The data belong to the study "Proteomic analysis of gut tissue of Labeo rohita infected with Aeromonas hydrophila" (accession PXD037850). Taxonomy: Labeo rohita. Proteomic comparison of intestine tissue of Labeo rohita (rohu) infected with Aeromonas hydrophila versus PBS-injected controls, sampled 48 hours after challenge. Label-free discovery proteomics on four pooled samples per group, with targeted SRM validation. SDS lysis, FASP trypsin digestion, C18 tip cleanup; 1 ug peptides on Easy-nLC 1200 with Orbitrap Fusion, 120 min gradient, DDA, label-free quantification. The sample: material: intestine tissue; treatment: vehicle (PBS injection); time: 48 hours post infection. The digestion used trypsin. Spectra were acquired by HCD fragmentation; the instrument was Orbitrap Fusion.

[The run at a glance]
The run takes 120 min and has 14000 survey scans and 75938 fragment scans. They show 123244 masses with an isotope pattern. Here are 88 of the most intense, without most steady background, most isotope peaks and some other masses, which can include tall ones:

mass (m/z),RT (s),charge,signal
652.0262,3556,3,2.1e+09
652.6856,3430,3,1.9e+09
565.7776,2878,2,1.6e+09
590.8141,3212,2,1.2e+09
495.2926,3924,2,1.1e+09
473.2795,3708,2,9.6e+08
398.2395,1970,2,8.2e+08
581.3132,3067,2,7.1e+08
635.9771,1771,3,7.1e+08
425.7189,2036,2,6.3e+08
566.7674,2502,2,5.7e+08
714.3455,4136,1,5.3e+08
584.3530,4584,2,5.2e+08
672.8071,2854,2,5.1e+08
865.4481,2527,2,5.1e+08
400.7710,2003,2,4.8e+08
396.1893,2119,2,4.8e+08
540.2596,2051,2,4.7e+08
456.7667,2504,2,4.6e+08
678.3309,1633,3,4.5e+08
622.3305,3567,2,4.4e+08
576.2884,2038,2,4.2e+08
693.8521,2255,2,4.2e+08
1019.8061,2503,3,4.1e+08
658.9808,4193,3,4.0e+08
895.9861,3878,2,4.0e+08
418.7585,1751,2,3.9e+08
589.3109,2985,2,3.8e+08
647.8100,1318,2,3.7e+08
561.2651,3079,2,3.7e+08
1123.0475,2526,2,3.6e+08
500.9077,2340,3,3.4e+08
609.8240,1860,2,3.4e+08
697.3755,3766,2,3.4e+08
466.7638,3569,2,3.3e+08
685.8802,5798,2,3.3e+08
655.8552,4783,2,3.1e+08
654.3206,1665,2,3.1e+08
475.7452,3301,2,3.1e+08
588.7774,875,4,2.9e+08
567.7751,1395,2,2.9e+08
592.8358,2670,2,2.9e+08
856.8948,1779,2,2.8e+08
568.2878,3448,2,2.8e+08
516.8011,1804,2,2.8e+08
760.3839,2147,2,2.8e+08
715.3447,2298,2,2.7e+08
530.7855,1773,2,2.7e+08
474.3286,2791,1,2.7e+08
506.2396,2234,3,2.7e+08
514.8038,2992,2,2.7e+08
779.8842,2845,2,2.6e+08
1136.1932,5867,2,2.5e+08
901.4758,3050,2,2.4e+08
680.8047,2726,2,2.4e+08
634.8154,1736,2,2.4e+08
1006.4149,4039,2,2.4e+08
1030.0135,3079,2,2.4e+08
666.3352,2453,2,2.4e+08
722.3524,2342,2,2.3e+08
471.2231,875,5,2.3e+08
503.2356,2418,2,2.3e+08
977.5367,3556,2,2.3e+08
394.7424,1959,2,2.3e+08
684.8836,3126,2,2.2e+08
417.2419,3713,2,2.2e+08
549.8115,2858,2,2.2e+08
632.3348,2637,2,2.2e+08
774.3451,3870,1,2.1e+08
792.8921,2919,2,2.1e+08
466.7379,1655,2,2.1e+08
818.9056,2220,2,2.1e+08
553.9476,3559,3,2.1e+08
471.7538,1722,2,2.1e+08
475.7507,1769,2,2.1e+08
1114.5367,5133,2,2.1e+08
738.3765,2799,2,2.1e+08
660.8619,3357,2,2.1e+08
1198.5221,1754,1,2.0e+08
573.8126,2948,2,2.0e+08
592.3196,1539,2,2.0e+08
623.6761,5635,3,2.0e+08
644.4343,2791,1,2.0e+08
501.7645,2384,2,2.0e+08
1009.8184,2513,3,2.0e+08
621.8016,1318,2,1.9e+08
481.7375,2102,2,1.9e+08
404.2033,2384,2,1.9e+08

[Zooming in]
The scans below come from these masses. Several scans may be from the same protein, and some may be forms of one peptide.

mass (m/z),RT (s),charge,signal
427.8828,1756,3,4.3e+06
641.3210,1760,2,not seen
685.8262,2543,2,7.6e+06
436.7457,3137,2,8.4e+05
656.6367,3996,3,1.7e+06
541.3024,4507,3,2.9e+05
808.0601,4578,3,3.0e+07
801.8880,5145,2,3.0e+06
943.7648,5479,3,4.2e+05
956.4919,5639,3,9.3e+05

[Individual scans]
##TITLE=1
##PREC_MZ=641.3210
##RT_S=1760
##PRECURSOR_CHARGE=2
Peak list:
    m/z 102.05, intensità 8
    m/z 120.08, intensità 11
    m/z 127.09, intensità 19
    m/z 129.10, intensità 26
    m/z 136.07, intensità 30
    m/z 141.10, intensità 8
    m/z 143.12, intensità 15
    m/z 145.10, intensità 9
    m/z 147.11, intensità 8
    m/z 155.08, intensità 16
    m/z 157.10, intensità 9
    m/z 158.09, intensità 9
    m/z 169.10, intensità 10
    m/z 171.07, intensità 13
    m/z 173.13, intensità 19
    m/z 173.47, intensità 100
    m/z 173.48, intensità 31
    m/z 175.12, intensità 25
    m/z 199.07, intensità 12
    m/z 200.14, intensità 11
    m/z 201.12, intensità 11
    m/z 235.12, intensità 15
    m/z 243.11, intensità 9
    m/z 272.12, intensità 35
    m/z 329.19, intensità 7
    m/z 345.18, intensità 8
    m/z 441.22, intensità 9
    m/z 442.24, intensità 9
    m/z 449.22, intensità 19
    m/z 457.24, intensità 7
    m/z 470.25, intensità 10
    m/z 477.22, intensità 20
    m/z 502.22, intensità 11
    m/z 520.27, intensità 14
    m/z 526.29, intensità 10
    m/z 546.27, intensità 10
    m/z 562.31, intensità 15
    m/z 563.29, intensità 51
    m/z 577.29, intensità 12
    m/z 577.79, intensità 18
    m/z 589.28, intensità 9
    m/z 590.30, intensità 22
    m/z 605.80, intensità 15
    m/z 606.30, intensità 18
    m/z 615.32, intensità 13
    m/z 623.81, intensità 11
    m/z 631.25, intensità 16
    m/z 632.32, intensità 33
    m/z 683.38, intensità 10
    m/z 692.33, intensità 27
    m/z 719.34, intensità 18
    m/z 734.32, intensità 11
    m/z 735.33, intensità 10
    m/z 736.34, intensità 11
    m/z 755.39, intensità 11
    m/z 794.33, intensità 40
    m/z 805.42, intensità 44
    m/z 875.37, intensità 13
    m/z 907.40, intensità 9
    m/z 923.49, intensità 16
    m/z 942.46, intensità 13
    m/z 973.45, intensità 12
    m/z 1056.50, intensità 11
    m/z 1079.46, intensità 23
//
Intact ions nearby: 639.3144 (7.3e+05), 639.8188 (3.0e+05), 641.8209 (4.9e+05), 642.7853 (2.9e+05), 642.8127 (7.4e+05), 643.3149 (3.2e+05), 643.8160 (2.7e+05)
Candidates:
1. AGGGPHIEPQYR (confidence 0.99)
Source protein: NADH dehydrogenase [ubiquinone] 1 beta subcomplex subunit 2, mitochondrial (ROHU_030316, A0A498LR93)
Annotated peaks:
immonium E: 102.05
immonium Y: 136.07
a3: 158.09
y1: 175.12
b4: 243.11
a6: 449.22
b6: 477.22
y8^2: 520.27
y4-17: 546.27
a7: 562.31
y4: 563.29
y10^2: 577.29
b7: 590.30
y11^2: 605.80
y11^2 M+1: 606.30
p-18^2: 632.32
y5: 692.33
b8: 719.34
y6: 805.42

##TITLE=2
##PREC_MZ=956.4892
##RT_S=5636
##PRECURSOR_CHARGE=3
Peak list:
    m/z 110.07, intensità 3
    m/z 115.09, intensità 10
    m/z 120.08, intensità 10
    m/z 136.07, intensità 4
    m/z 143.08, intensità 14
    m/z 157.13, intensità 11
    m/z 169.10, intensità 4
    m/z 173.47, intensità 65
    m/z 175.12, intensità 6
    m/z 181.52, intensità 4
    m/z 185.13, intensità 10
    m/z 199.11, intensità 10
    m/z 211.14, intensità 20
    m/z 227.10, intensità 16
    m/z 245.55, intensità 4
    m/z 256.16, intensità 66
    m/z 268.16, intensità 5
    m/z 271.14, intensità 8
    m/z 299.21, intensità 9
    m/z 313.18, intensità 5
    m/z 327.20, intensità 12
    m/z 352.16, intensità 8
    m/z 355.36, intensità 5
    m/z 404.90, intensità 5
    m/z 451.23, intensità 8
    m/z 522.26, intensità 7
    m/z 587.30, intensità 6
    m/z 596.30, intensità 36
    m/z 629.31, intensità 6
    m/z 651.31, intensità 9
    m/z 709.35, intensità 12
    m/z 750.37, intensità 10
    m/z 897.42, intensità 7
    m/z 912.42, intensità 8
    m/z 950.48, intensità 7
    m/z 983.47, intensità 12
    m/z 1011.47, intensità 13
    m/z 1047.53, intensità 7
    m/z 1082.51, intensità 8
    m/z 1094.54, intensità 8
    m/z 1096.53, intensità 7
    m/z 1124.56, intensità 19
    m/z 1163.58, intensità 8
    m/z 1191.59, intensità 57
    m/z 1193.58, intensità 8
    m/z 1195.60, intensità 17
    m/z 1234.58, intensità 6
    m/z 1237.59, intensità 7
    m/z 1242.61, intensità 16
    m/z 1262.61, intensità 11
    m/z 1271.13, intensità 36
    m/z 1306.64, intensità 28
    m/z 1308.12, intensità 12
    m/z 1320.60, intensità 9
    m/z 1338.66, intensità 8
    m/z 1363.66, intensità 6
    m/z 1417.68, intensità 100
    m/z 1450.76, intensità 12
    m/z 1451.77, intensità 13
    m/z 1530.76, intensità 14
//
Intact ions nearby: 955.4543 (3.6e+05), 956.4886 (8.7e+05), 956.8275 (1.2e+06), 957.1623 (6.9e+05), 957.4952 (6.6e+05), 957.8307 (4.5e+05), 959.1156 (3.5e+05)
Candidates:
1. AALAGGTTMIVDHVIPEPGSSLVEAFER (confidence 0.99)
Source protein: procollagen-proline 4-dioxygenase (ROHU_019102, A0A498N6P6)
Annotated peaks:
immonium H: 110.07
a2: 115.09
immonium F: 120.08
b2: 143.08
internal-AL-28: 157.13
y1: 175.12
internal-AL: 185.13
internal-PE-28: 199.11
internal-IP: 211.14
internal-PE: 227.10
b3: 256.16
a4: 299.21
internal-ALAG: 313.18
b4: 327.20
internal-VDH: 352.16
y3: 451.23
y4: 522.26
y11-18^2: 587.30
y11^2: 596.30
y5: 651.31
y13^2: 709.35
y6: 750.37
y8: 950.48
y19^2: 1047.53
y10: 1094.54
y21^2: 1163.58
y11: 1191.59
y23^2: 1242.61
y24-17^2: 1262.61
y24^2: 1271.13
y25^2: 1306.64
y13: 1417.68
b15: 1450.76
b15 M+1: 1451.77
y14: 1530.76

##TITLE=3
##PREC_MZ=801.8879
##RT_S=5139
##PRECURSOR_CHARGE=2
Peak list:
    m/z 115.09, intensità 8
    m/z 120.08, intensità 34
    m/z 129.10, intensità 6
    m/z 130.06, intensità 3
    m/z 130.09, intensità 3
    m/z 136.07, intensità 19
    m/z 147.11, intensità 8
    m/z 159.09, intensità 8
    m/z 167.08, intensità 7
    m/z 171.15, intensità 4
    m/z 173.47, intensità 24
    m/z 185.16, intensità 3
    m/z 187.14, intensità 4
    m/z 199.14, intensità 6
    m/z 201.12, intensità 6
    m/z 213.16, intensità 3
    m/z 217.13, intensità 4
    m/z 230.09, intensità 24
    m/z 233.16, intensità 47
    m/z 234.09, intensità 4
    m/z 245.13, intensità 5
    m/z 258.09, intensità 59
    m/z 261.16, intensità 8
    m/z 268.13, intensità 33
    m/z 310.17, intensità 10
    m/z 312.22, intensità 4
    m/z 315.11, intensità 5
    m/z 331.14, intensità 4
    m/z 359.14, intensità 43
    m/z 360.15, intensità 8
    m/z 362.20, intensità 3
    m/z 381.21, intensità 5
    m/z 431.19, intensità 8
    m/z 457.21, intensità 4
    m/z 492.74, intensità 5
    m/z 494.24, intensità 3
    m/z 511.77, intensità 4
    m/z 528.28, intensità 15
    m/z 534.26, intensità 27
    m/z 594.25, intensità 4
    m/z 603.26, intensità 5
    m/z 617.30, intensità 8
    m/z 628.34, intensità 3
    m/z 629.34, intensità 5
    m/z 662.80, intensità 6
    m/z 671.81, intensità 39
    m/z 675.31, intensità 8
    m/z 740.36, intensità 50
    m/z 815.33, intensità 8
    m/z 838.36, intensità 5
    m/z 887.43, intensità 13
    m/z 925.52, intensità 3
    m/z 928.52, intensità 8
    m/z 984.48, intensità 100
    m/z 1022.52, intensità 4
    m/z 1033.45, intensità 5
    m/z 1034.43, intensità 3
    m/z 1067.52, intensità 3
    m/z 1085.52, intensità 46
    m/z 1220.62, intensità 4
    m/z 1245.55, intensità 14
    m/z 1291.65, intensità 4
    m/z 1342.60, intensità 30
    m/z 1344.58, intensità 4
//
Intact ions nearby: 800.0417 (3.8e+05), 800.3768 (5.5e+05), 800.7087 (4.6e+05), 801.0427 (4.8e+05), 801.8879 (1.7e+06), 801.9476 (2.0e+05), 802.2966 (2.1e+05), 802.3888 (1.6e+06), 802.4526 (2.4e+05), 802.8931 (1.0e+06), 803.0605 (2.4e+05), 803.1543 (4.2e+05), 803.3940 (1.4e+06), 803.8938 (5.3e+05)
Candidates:
1. FIPC[Carbamidomethyl]TPFPDFAYK (confidence 0.99)
Source protein: procollagen-proline 4-dioxygenase (ROHU_019102, A0A498N6P6)
Annotated peaks:
immonium F: 120.08
y1-18: 129.10
y1-17: 130.09
immonium Y: 136.07
y1: 147.11
internal-PF-28: 217.13
internal-PC[Carbamidomethyl]-28: 230.09
a2: 233.16
internal-PF: 245.13
internal-PC[Carbamidomethyl]: 258.09
b2: 261.16
y2: 310.17
internal-PC[Carbamidomethyl]T: 359.14
y3: 381.21
internal-PDFA: 431.19
internal-PFPD: 457.21
y8^2: 492.74
y4: 528.28
y9-18^2: 534.26
internal-PDFAY: 594.25
internal-PC[Carbamidomethyl]TPF: 603.26
y11-18^2: 662.80
y11^2: 671.81
internal-PFPDFA: 675.31
y6: 740.36
y7: 887.43
y8: 984.48
y9-18: 1067.52
y9: 1085.52
y10: 1245.55
y11: 1342.60

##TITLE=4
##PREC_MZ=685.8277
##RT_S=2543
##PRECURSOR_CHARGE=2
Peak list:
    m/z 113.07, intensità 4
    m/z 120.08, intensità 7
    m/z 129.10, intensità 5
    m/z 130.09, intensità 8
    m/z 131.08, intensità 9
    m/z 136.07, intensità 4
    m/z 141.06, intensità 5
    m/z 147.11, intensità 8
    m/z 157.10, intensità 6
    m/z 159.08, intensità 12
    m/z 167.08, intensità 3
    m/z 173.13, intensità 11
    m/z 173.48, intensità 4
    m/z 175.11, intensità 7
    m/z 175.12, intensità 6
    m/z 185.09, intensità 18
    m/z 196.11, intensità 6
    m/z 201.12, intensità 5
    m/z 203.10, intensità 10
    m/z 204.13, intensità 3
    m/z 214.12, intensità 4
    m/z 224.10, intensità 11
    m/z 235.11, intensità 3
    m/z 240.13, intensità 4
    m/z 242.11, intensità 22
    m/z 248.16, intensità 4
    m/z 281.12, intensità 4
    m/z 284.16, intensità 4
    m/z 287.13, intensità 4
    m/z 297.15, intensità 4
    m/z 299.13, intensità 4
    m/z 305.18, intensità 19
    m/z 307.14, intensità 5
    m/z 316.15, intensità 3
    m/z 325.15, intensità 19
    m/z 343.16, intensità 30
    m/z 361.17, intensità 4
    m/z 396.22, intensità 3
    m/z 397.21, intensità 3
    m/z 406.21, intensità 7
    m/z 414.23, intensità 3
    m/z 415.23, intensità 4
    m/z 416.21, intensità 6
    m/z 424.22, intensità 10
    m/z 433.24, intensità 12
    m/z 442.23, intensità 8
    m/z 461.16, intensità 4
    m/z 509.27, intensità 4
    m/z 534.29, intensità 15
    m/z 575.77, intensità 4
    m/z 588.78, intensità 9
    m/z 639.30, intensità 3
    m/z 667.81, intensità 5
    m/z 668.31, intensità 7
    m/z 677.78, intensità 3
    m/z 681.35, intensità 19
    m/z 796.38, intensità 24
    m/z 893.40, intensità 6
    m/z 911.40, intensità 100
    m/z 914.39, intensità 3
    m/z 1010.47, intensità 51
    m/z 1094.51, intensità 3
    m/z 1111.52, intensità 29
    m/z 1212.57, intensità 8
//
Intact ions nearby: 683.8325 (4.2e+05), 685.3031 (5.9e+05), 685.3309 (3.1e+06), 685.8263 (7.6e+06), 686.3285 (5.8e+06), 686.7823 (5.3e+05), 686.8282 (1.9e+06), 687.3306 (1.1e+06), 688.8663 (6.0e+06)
Candidates:
1. GTTTVDDFTQGTK (confidence 0.99)
Source protein: procollagen-proline 4-dioxygenase (ROHU_019102, A0A498N6P6)
Annotated peaks:
immonium F: 120.08
y1-18: 129.10
y1-17: 130.09
a2: 131.08
b2-18: 141.06
y1: 147.11
b2: 159.08
internal-TV-28: 173.13
internal-TT-28: 175.11
internal-TT-18: 185.09
internal-TV: 201.12
internal-TT: 203.10
b3-18: 242.11
y2: 248.16
internal-TQG: 287.13
y3: 305.18
internal-TVD: 316.15
b4-18: 343.16
b4: 361.17
y4-18: 415.23
y4-17: 416.21
y4: 433.24
b5-18: 442.23
y5: 534.29
y6: 681.35
y7: 796.38
y8-18: 893.40
y8: 911.40
y9: 1010.47
y10: 1111.52
y11: 1212.57

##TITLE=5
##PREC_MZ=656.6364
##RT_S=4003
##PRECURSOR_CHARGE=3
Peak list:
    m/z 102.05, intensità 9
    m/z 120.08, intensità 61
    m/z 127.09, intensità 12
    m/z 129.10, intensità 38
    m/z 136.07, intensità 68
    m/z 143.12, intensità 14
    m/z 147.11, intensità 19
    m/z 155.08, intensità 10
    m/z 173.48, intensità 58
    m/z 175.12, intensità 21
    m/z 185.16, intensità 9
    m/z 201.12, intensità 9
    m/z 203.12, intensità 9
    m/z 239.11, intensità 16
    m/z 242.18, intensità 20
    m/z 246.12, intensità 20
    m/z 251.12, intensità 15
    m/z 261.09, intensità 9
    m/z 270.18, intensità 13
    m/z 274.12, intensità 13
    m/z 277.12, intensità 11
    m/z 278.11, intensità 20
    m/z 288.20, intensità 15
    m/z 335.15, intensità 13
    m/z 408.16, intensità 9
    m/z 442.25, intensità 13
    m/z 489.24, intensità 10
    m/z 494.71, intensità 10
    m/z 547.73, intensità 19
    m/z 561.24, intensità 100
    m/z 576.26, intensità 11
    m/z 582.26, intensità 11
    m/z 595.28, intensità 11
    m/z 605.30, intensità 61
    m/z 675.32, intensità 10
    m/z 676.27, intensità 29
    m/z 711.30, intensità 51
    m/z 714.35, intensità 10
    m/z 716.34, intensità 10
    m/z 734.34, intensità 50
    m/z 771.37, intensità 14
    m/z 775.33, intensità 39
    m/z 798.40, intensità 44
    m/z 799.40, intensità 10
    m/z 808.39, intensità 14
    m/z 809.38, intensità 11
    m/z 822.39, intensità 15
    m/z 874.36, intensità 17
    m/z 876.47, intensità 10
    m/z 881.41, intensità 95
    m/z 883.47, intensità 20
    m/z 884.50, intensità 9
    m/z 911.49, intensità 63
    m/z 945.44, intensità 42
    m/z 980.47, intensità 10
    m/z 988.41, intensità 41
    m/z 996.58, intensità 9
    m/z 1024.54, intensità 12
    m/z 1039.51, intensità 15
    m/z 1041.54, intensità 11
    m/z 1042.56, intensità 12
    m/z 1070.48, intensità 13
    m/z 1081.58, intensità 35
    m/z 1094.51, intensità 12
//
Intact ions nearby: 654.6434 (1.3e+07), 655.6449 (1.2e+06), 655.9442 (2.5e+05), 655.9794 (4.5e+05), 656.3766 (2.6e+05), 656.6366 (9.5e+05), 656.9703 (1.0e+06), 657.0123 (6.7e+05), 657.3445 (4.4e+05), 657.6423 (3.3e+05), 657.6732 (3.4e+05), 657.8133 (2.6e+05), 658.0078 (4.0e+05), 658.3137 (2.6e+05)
Candidates:
1. THNSAAEYNVFEGMELR (confidence 0.99)
Source protein: procollagen-proline 4-dioxygenase (ROHU_019102, A0A498N6P6)
Annotated peaks:
immonium E: 102.05
immonium F: 120.08
immonium Y: 136.07
y1: 175.12
b2: 239.11
y2: 288.20
b3-18: 335.15
b9^2: 494.71
b6: 582.26
y5: 605.30
b7: 711.30
y6-18: 716.34
y6: 734.34
b8: 874.36
y7: 881.41
y8: 980.47
b9: 988.41

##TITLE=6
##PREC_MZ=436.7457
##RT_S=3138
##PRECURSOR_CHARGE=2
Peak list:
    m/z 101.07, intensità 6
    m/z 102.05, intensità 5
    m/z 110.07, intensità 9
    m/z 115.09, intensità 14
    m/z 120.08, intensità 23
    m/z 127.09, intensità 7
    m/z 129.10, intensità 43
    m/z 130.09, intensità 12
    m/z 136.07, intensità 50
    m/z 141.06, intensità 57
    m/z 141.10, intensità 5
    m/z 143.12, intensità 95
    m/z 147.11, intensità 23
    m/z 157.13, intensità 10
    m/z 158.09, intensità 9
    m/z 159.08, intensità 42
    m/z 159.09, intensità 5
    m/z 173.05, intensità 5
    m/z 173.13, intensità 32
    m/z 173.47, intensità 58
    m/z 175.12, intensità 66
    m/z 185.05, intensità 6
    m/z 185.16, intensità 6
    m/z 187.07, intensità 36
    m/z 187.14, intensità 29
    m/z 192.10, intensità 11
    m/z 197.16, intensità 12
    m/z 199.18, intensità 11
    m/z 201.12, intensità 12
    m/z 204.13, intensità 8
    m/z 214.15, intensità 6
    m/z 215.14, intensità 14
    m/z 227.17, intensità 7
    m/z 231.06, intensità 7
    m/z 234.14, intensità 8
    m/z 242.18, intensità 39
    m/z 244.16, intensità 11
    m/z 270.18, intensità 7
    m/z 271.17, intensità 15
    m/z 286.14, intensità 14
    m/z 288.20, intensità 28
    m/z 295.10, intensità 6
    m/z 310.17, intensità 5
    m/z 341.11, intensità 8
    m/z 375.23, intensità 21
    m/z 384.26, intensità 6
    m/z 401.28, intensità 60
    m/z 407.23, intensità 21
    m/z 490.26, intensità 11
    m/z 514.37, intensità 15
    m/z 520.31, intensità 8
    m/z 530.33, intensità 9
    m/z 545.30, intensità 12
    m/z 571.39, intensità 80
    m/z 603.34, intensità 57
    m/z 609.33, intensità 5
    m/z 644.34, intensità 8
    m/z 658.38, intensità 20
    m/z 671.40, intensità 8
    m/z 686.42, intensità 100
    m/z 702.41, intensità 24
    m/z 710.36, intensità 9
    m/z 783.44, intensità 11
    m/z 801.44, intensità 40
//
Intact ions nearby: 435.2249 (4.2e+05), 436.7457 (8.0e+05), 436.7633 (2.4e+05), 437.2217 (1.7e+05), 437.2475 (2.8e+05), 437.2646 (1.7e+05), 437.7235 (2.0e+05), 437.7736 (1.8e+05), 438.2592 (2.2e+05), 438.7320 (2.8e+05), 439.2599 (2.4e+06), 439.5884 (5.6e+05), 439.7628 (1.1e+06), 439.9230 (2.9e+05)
Candidates:
1. ADDGLLLR (confidence 0.99)
Source protein: m7GpppX diphosphatase (ROHU_004588, A0A498MCN8)
Annotated peaks:
y1-17: 158.09
a2: 159.08
y1: 175.12
b2: 187.07
y2-17: 271.17
internal-DGL: 286.14
y2: 288.20
b4-18: 341.11
y3-17: 384.26
y3: 401.28
y4: 514.37
y5: 571.39
y6: 686.42
y7-18: 783.44
y7: 801.44

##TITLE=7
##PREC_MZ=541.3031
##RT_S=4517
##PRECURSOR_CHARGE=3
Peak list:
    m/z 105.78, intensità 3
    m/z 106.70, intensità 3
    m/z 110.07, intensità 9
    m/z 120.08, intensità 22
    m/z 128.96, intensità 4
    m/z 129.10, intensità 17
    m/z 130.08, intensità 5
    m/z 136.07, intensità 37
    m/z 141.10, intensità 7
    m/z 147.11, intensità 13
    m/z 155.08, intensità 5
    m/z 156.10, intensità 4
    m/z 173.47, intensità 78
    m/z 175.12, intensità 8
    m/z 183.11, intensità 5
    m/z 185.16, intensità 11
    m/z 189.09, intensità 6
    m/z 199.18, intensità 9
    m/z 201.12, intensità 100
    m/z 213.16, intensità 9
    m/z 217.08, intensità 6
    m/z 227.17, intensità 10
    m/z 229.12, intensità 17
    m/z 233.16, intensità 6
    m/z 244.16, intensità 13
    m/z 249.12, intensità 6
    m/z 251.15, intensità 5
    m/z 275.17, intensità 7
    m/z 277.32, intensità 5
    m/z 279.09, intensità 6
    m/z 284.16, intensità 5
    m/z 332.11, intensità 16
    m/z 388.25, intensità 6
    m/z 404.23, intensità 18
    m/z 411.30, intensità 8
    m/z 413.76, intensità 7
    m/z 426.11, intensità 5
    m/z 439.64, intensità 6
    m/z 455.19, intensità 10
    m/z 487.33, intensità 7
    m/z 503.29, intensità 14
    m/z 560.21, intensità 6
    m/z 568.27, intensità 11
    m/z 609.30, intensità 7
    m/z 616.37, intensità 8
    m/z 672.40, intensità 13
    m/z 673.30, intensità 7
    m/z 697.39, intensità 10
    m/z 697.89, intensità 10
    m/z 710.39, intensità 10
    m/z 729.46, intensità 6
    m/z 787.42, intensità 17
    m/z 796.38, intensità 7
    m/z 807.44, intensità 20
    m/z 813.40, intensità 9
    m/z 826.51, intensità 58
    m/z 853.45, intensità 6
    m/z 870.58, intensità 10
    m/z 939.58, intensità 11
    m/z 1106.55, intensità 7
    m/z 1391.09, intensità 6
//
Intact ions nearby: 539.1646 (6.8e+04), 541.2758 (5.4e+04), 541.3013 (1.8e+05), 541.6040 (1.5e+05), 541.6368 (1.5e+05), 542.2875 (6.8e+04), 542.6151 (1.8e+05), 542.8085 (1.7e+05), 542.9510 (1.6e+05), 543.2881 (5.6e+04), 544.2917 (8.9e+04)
Candidates:
1. DLTSEHLPLLTNIR (confidence 0.99)
Source protein: m7GpppX diphosphatase (ROHU_004588, A0A498MCN8)
Annotated peaks:
immonium H: 110.07
y1: 175.12
a2: 201.12
b2: 229.12
y7^2: 413.76
internal-TSEH: 455.19
y4: 503.29
y5: 616.37
y12^2: 697.39
y12^2 M+1: 697.89
y6: 729.46
b7: 796.38
y7: 826.51
y8: 939.58
Likely interfering peptide: DLSEDLYDGQVLQK, charge 3, m/z 541.60; its peaks: y1 147.11, y2 275.17, y3 388.25, b5 560.21, y6 672.40, b6 673.30, y7 787.42

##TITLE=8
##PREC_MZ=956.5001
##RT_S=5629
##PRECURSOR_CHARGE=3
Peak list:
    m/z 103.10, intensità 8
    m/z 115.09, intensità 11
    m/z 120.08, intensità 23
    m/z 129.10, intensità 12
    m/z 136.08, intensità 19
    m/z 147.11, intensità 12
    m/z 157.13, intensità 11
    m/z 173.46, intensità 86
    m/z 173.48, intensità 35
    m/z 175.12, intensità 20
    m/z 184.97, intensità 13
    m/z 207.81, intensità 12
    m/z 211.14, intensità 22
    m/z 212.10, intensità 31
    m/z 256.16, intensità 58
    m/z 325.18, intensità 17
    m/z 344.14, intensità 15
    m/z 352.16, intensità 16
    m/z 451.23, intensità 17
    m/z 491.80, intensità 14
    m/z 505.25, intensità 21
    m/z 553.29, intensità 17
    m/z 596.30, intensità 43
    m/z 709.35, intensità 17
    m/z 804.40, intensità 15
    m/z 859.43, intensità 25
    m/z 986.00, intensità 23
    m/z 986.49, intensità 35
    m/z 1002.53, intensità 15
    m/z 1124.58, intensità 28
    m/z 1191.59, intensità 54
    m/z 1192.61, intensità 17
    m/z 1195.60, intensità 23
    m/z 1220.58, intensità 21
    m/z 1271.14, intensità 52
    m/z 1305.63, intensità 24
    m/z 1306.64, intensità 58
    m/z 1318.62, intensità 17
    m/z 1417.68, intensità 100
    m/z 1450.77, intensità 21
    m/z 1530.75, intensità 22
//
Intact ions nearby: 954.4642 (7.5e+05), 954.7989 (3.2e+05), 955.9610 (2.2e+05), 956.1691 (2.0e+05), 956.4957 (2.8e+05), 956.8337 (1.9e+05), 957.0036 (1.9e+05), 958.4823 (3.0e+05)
Same precursor as scan 2 and at about the same time. Recurring here: that scan's y3, y11, y11^2, y13, y13^2, y14, y24^2 and y25^2.
Candidates:
1. AALAGGTTMIVDHVIPEPGSSLVEAFER (confidence 0.90)
Source protein: procollagen-proline 4-dioxygenase (ROHU_019102, A0A498N6P6)
Annotated peaks:
a2: 115.09
immonium F: 120.08
y1: 175.12
internal-IP: 211.14
b3: 256.16
y3: 451.23
y11^2: 596.30
y13^2: 709.35
y11: 1191.59
b13-18: 1220.58
y24^2: 1271.14
y25^2: 1306.64
y13: 1417.68
b15: 1450.77
y14: 1530.75

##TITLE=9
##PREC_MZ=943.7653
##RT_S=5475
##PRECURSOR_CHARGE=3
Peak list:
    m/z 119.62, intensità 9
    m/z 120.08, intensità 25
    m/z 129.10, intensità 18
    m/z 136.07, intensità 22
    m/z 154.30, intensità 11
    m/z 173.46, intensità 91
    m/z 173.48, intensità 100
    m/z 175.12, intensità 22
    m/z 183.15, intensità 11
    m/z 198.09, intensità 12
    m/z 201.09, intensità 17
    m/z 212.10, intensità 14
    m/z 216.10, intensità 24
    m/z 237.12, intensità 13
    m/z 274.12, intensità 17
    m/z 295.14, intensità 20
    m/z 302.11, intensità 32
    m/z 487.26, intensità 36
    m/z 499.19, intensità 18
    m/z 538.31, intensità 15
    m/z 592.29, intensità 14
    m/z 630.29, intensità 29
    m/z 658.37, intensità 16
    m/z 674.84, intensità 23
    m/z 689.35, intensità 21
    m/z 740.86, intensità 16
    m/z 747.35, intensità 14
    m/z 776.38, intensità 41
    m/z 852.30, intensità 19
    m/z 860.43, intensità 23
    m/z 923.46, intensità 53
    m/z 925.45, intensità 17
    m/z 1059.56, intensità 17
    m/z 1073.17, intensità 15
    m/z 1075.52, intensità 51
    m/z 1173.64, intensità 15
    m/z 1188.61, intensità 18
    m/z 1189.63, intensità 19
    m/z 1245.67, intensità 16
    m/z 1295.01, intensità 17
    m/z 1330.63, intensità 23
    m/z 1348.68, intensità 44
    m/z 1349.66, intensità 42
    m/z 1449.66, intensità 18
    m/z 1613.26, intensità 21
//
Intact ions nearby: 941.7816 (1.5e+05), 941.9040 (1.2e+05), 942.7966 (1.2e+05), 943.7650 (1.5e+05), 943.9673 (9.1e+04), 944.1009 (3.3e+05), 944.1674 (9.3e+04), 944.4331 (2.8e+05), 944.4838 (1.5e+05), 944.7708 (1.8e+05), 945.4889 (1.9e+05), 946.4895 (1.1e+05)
Candidates:
1. DWSQLPDC[Carbamidomethyl]YSQTPGGTLFSTTPGGTR (confidence 0.90)
Source protein: Eukaryotic translation initiation factor 4E-binding 3-like protein (ROHU_018884, A0A498NES0)
Annotated peaks:
immonium F: 120.08
immonium Y: 136.07
y1: 175.12
internal-GGT-18: 198.09
internal-PGG: 212.10
internal-GGT: 216.10
a2: 274.12
b2: 302.11
y5: 487.26
b4-18: 499.19
b5: 630.29
y14^2: 674.84
y7: 689.35
y8: 776.38
y9: 923.46
y14: 1348.68

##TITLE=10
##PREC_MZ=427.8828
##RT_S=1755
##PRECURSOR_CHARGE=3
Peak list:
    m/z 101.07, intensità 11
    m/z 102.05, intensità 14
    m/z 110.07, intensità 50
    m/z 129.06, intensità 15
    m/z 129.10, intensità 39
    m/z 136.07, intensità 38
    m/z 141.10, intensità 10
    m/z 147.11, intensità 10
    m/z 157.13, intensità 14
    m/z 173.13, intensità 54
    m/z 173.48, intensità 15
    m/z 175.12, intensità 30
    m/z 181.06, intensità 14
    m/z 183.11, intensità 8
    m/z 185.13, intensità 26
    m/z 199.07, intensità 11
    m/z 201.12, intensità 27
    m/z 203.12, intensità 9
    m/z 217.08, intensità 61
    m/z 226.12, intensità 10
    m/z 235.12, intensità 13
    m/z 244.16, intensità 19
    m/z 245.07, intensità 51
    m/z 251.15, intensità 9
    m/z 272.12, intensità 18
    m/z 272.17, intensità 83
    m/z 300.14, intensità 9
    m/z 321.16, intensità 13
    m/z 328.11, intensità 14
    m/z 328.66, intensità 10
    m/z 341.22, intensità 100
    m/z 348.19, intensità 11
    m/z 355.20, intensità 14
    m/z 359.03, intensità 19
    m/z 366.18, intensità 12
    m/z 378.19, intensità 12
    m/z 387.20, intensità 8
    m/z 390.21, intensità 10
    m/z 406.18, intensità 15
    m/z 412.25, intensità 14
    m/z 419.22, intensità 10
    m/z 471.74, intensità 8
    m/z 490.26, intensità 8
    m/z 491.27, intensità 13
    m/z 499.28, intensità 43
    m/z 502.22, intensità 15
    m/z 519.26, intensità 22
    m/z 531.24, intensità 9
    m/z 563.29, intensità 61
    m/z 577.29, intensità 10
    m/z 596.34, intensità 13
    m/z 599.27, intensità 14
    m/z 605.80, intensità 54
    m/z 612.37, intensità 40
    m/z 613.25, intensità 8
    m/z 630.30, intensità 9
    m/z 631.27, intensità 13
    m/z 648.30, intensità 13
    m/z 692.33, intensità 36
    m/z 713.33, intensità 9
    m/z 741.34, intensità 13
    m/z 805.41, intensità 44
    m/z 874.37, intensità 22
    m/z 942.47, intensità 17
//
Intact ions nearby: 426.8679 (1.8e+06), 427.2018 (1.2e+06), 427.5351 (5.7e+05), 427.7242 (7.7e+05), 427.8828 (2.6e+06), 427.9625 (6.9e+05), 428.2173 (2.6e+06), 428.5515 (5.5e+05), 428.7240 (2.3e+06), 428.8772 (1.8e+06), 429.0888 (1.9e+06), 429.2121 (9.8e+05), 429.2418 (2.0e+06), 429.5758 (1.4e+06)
The same neutral mass as scan 1, in a different charge state and at about the same time. The peaks in common include that scan's y1, y4, y5, y6, y10^2 and y11^2.
Candidates:
1. AGGGPHIEPQYR (confidence 0.99)
Source protein: NADH dehydrogenase [ubiquinone] 1 beta subcomplex subunit 2, mitochondrial (ROHU_030316, A0A498LR93)
Annotated peaks:
a2: 101.07
immonium E: 102.05
immonium H: 110.07
b2: 129.06
immonium Y: 136.07
y1: 175.12
y7^2: 471.74
y4: 563.29
y10^2: 577.29
y11^2: 605.80
y5: 692.33
y6: 805.41
y7: 942.47

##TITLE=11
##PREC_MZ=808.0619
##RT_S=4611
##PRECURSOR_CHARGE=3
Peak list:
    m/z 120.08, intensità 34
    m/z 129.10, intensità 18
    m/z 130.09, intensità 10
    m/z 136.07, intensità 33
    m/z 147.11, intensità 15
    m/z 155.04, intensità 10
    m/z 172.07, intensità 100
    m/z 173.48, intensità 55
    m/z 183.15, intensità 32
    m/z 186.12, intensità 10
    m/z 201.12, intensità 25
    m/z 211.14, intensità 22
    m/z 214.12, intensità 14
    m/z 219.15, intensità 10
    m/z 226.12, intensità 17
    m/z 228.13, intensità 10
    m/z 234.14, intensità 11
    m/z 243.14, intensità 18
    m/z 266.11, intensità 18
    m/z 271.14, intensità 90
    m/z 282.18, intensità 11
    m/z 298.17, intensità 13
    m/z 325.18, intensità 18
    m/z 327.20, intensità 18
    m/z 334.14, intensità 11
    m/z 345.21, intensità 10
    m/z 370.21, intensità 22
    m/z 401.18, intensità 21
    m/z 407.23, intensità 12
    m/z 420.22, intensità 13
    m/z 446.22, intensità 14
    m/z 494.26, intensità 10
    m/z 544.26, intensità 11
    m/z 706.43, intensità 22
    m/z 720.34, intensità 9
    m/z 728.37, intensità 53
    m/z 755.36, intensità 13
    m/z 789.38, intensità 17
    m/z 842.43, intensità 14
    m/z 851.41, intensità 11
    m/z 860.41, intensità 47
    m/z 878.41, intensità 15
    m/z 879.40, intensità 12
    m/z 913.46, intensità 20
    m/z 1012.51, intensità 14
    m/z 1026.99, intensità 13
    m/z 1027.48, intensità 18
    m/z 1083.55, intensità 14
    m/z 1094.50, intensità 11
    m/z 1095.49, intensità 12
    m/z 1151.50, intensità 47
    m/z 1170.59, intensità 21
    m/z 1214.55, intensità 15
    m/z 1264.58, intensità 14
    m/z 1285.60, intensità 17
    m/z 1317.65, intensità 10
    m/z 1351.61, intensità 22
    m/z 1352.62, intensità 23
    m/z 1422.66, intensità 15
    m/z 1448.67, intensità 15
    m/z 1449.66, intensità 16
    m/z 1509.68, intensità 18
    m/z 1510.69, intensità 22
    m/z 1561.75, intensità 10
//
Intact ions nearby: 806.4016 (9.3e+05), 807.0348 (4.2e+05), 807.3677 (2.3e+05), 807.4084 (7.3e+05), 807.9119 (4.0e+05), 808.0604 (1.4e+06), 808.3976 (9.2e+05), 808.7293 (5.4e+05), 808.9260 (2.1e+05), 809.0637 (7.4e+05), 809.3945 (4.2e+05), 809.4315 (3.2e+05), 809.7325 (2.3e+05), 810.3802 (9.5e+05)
Candidates:
1. GNVVFGEPISASLGTDGTHYWSK (confidence 0.99)
Source protein: procollagen-proline 4-dioxygenase (ROHU_019102, A0A498N6P6)
Annotated peaks:
immonium F: 120.08
y1-18: 129.10
y1-17: 130.09
immonium Y: 136.07
y1: 147.11
b2-17: 155.04
b2: 172.07
internal-PI-28: 183.15
internal-NV-28: 186.12
internal-IS: 201.12
internal-PI: 211.14
internal-NV: 214.12
y2: 234.14
a3: 243.14
b3: 271.14
internal-PIS: 298.17
internal-FGE: 334.14
b4: 370.21
y3: 420.22
y5: 720.34
y14^2: 755.36
y16-18^2: 851.41
y16^2: 860.41
y7: 878.41
b9: 913.46
y19^2: 1026.99
y19^2 M+1: 1027.48
y9: 1094.50
y10: 1151.50
y11: 1264.58
y12: 1351.61
y12 M+1: 1352.62
y13: 1422.66
y14: 1509.68
y14 M+1: 1510.69
Likely interfering peptide: EGPYSINVLYADEEIPHSPYK, charge 3, m/z 807.73; its peaks: y3 407.23, y4 494.26, y6 728.37, y11 1285.60, y12 1448.67, y13 1561.75

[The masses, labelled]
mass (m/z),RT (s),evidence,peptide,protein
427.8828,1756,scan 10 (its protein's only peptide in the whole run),AGGGPHIEPQYR,"NADH dehydrogenase [ubiquinone] 1 beta subcomplex subunit 2, mitochondrial (A0A498LR93) (rests on one peptide)"
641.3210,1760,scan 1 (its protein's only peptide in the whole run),AGGGPHIEPQYR,"NADH dehydrogenase [ubiquinone] 1 beta subcomplex subunit 2, mitochondrial (A0A498LR93) (rests on one peptide)"
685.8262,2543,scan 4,GTTTVDDFTQGTK,procollagen-proline 4-dioxygenase (A0A498N6P6)
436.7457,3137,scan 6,ADDGLLLR,m7GpppX diphosphatase (A0A498MCN8)
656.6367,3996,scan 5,THNSAAEYNVFEGMELR,procollagen-proline 4-dioxygenase (A0A498N6P6)
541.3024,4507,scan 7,DLTSEHLPLLTNIR,m7GpppX diphosphatase (A0A498MCN8)
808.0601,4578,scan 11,GNVVFGEPISASLGTDGTHYWSK,procollagen-proline 4-dioxygenase (A0A498N6P6)
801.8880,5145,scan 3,FIPC[Carbamidomethyl]TPFPDFAYK,procollagen-proline 4-dioxygenase (A0A498N6P6)
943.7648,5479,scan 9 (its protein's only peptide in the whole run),DWSQLPDC[Carbamidomethyl]YSQTPGGTLFSTTPGGTR,Eukaryotic translation initiation factor 4E-binding 3-like protein (A0A498NES0) (rests on one peptide)
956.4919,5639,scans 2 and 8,AALAGGTTMIVDHVIPEPGSSLVEAFER,procollagen-proline 4-dioxygenase (A0A498N6P6)

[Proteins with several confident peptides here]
- Scans 2, 3, 4, 5, 8 and 11: 5 peptides of procollagen-proline 4-dioxygenase (ROHU_019102, A0A498N6P6). These scans cover residues 2157-2197, 2344-2366, 2497-2513 and 2541-2553 of its 2640 residues.
- Scans 6 and 7: 2 peptides of m7GpppX diphosphatase (ROHU_004588, A0A498MCN8). These scans cover residues 213-226 and 304-311 of its 318 residues.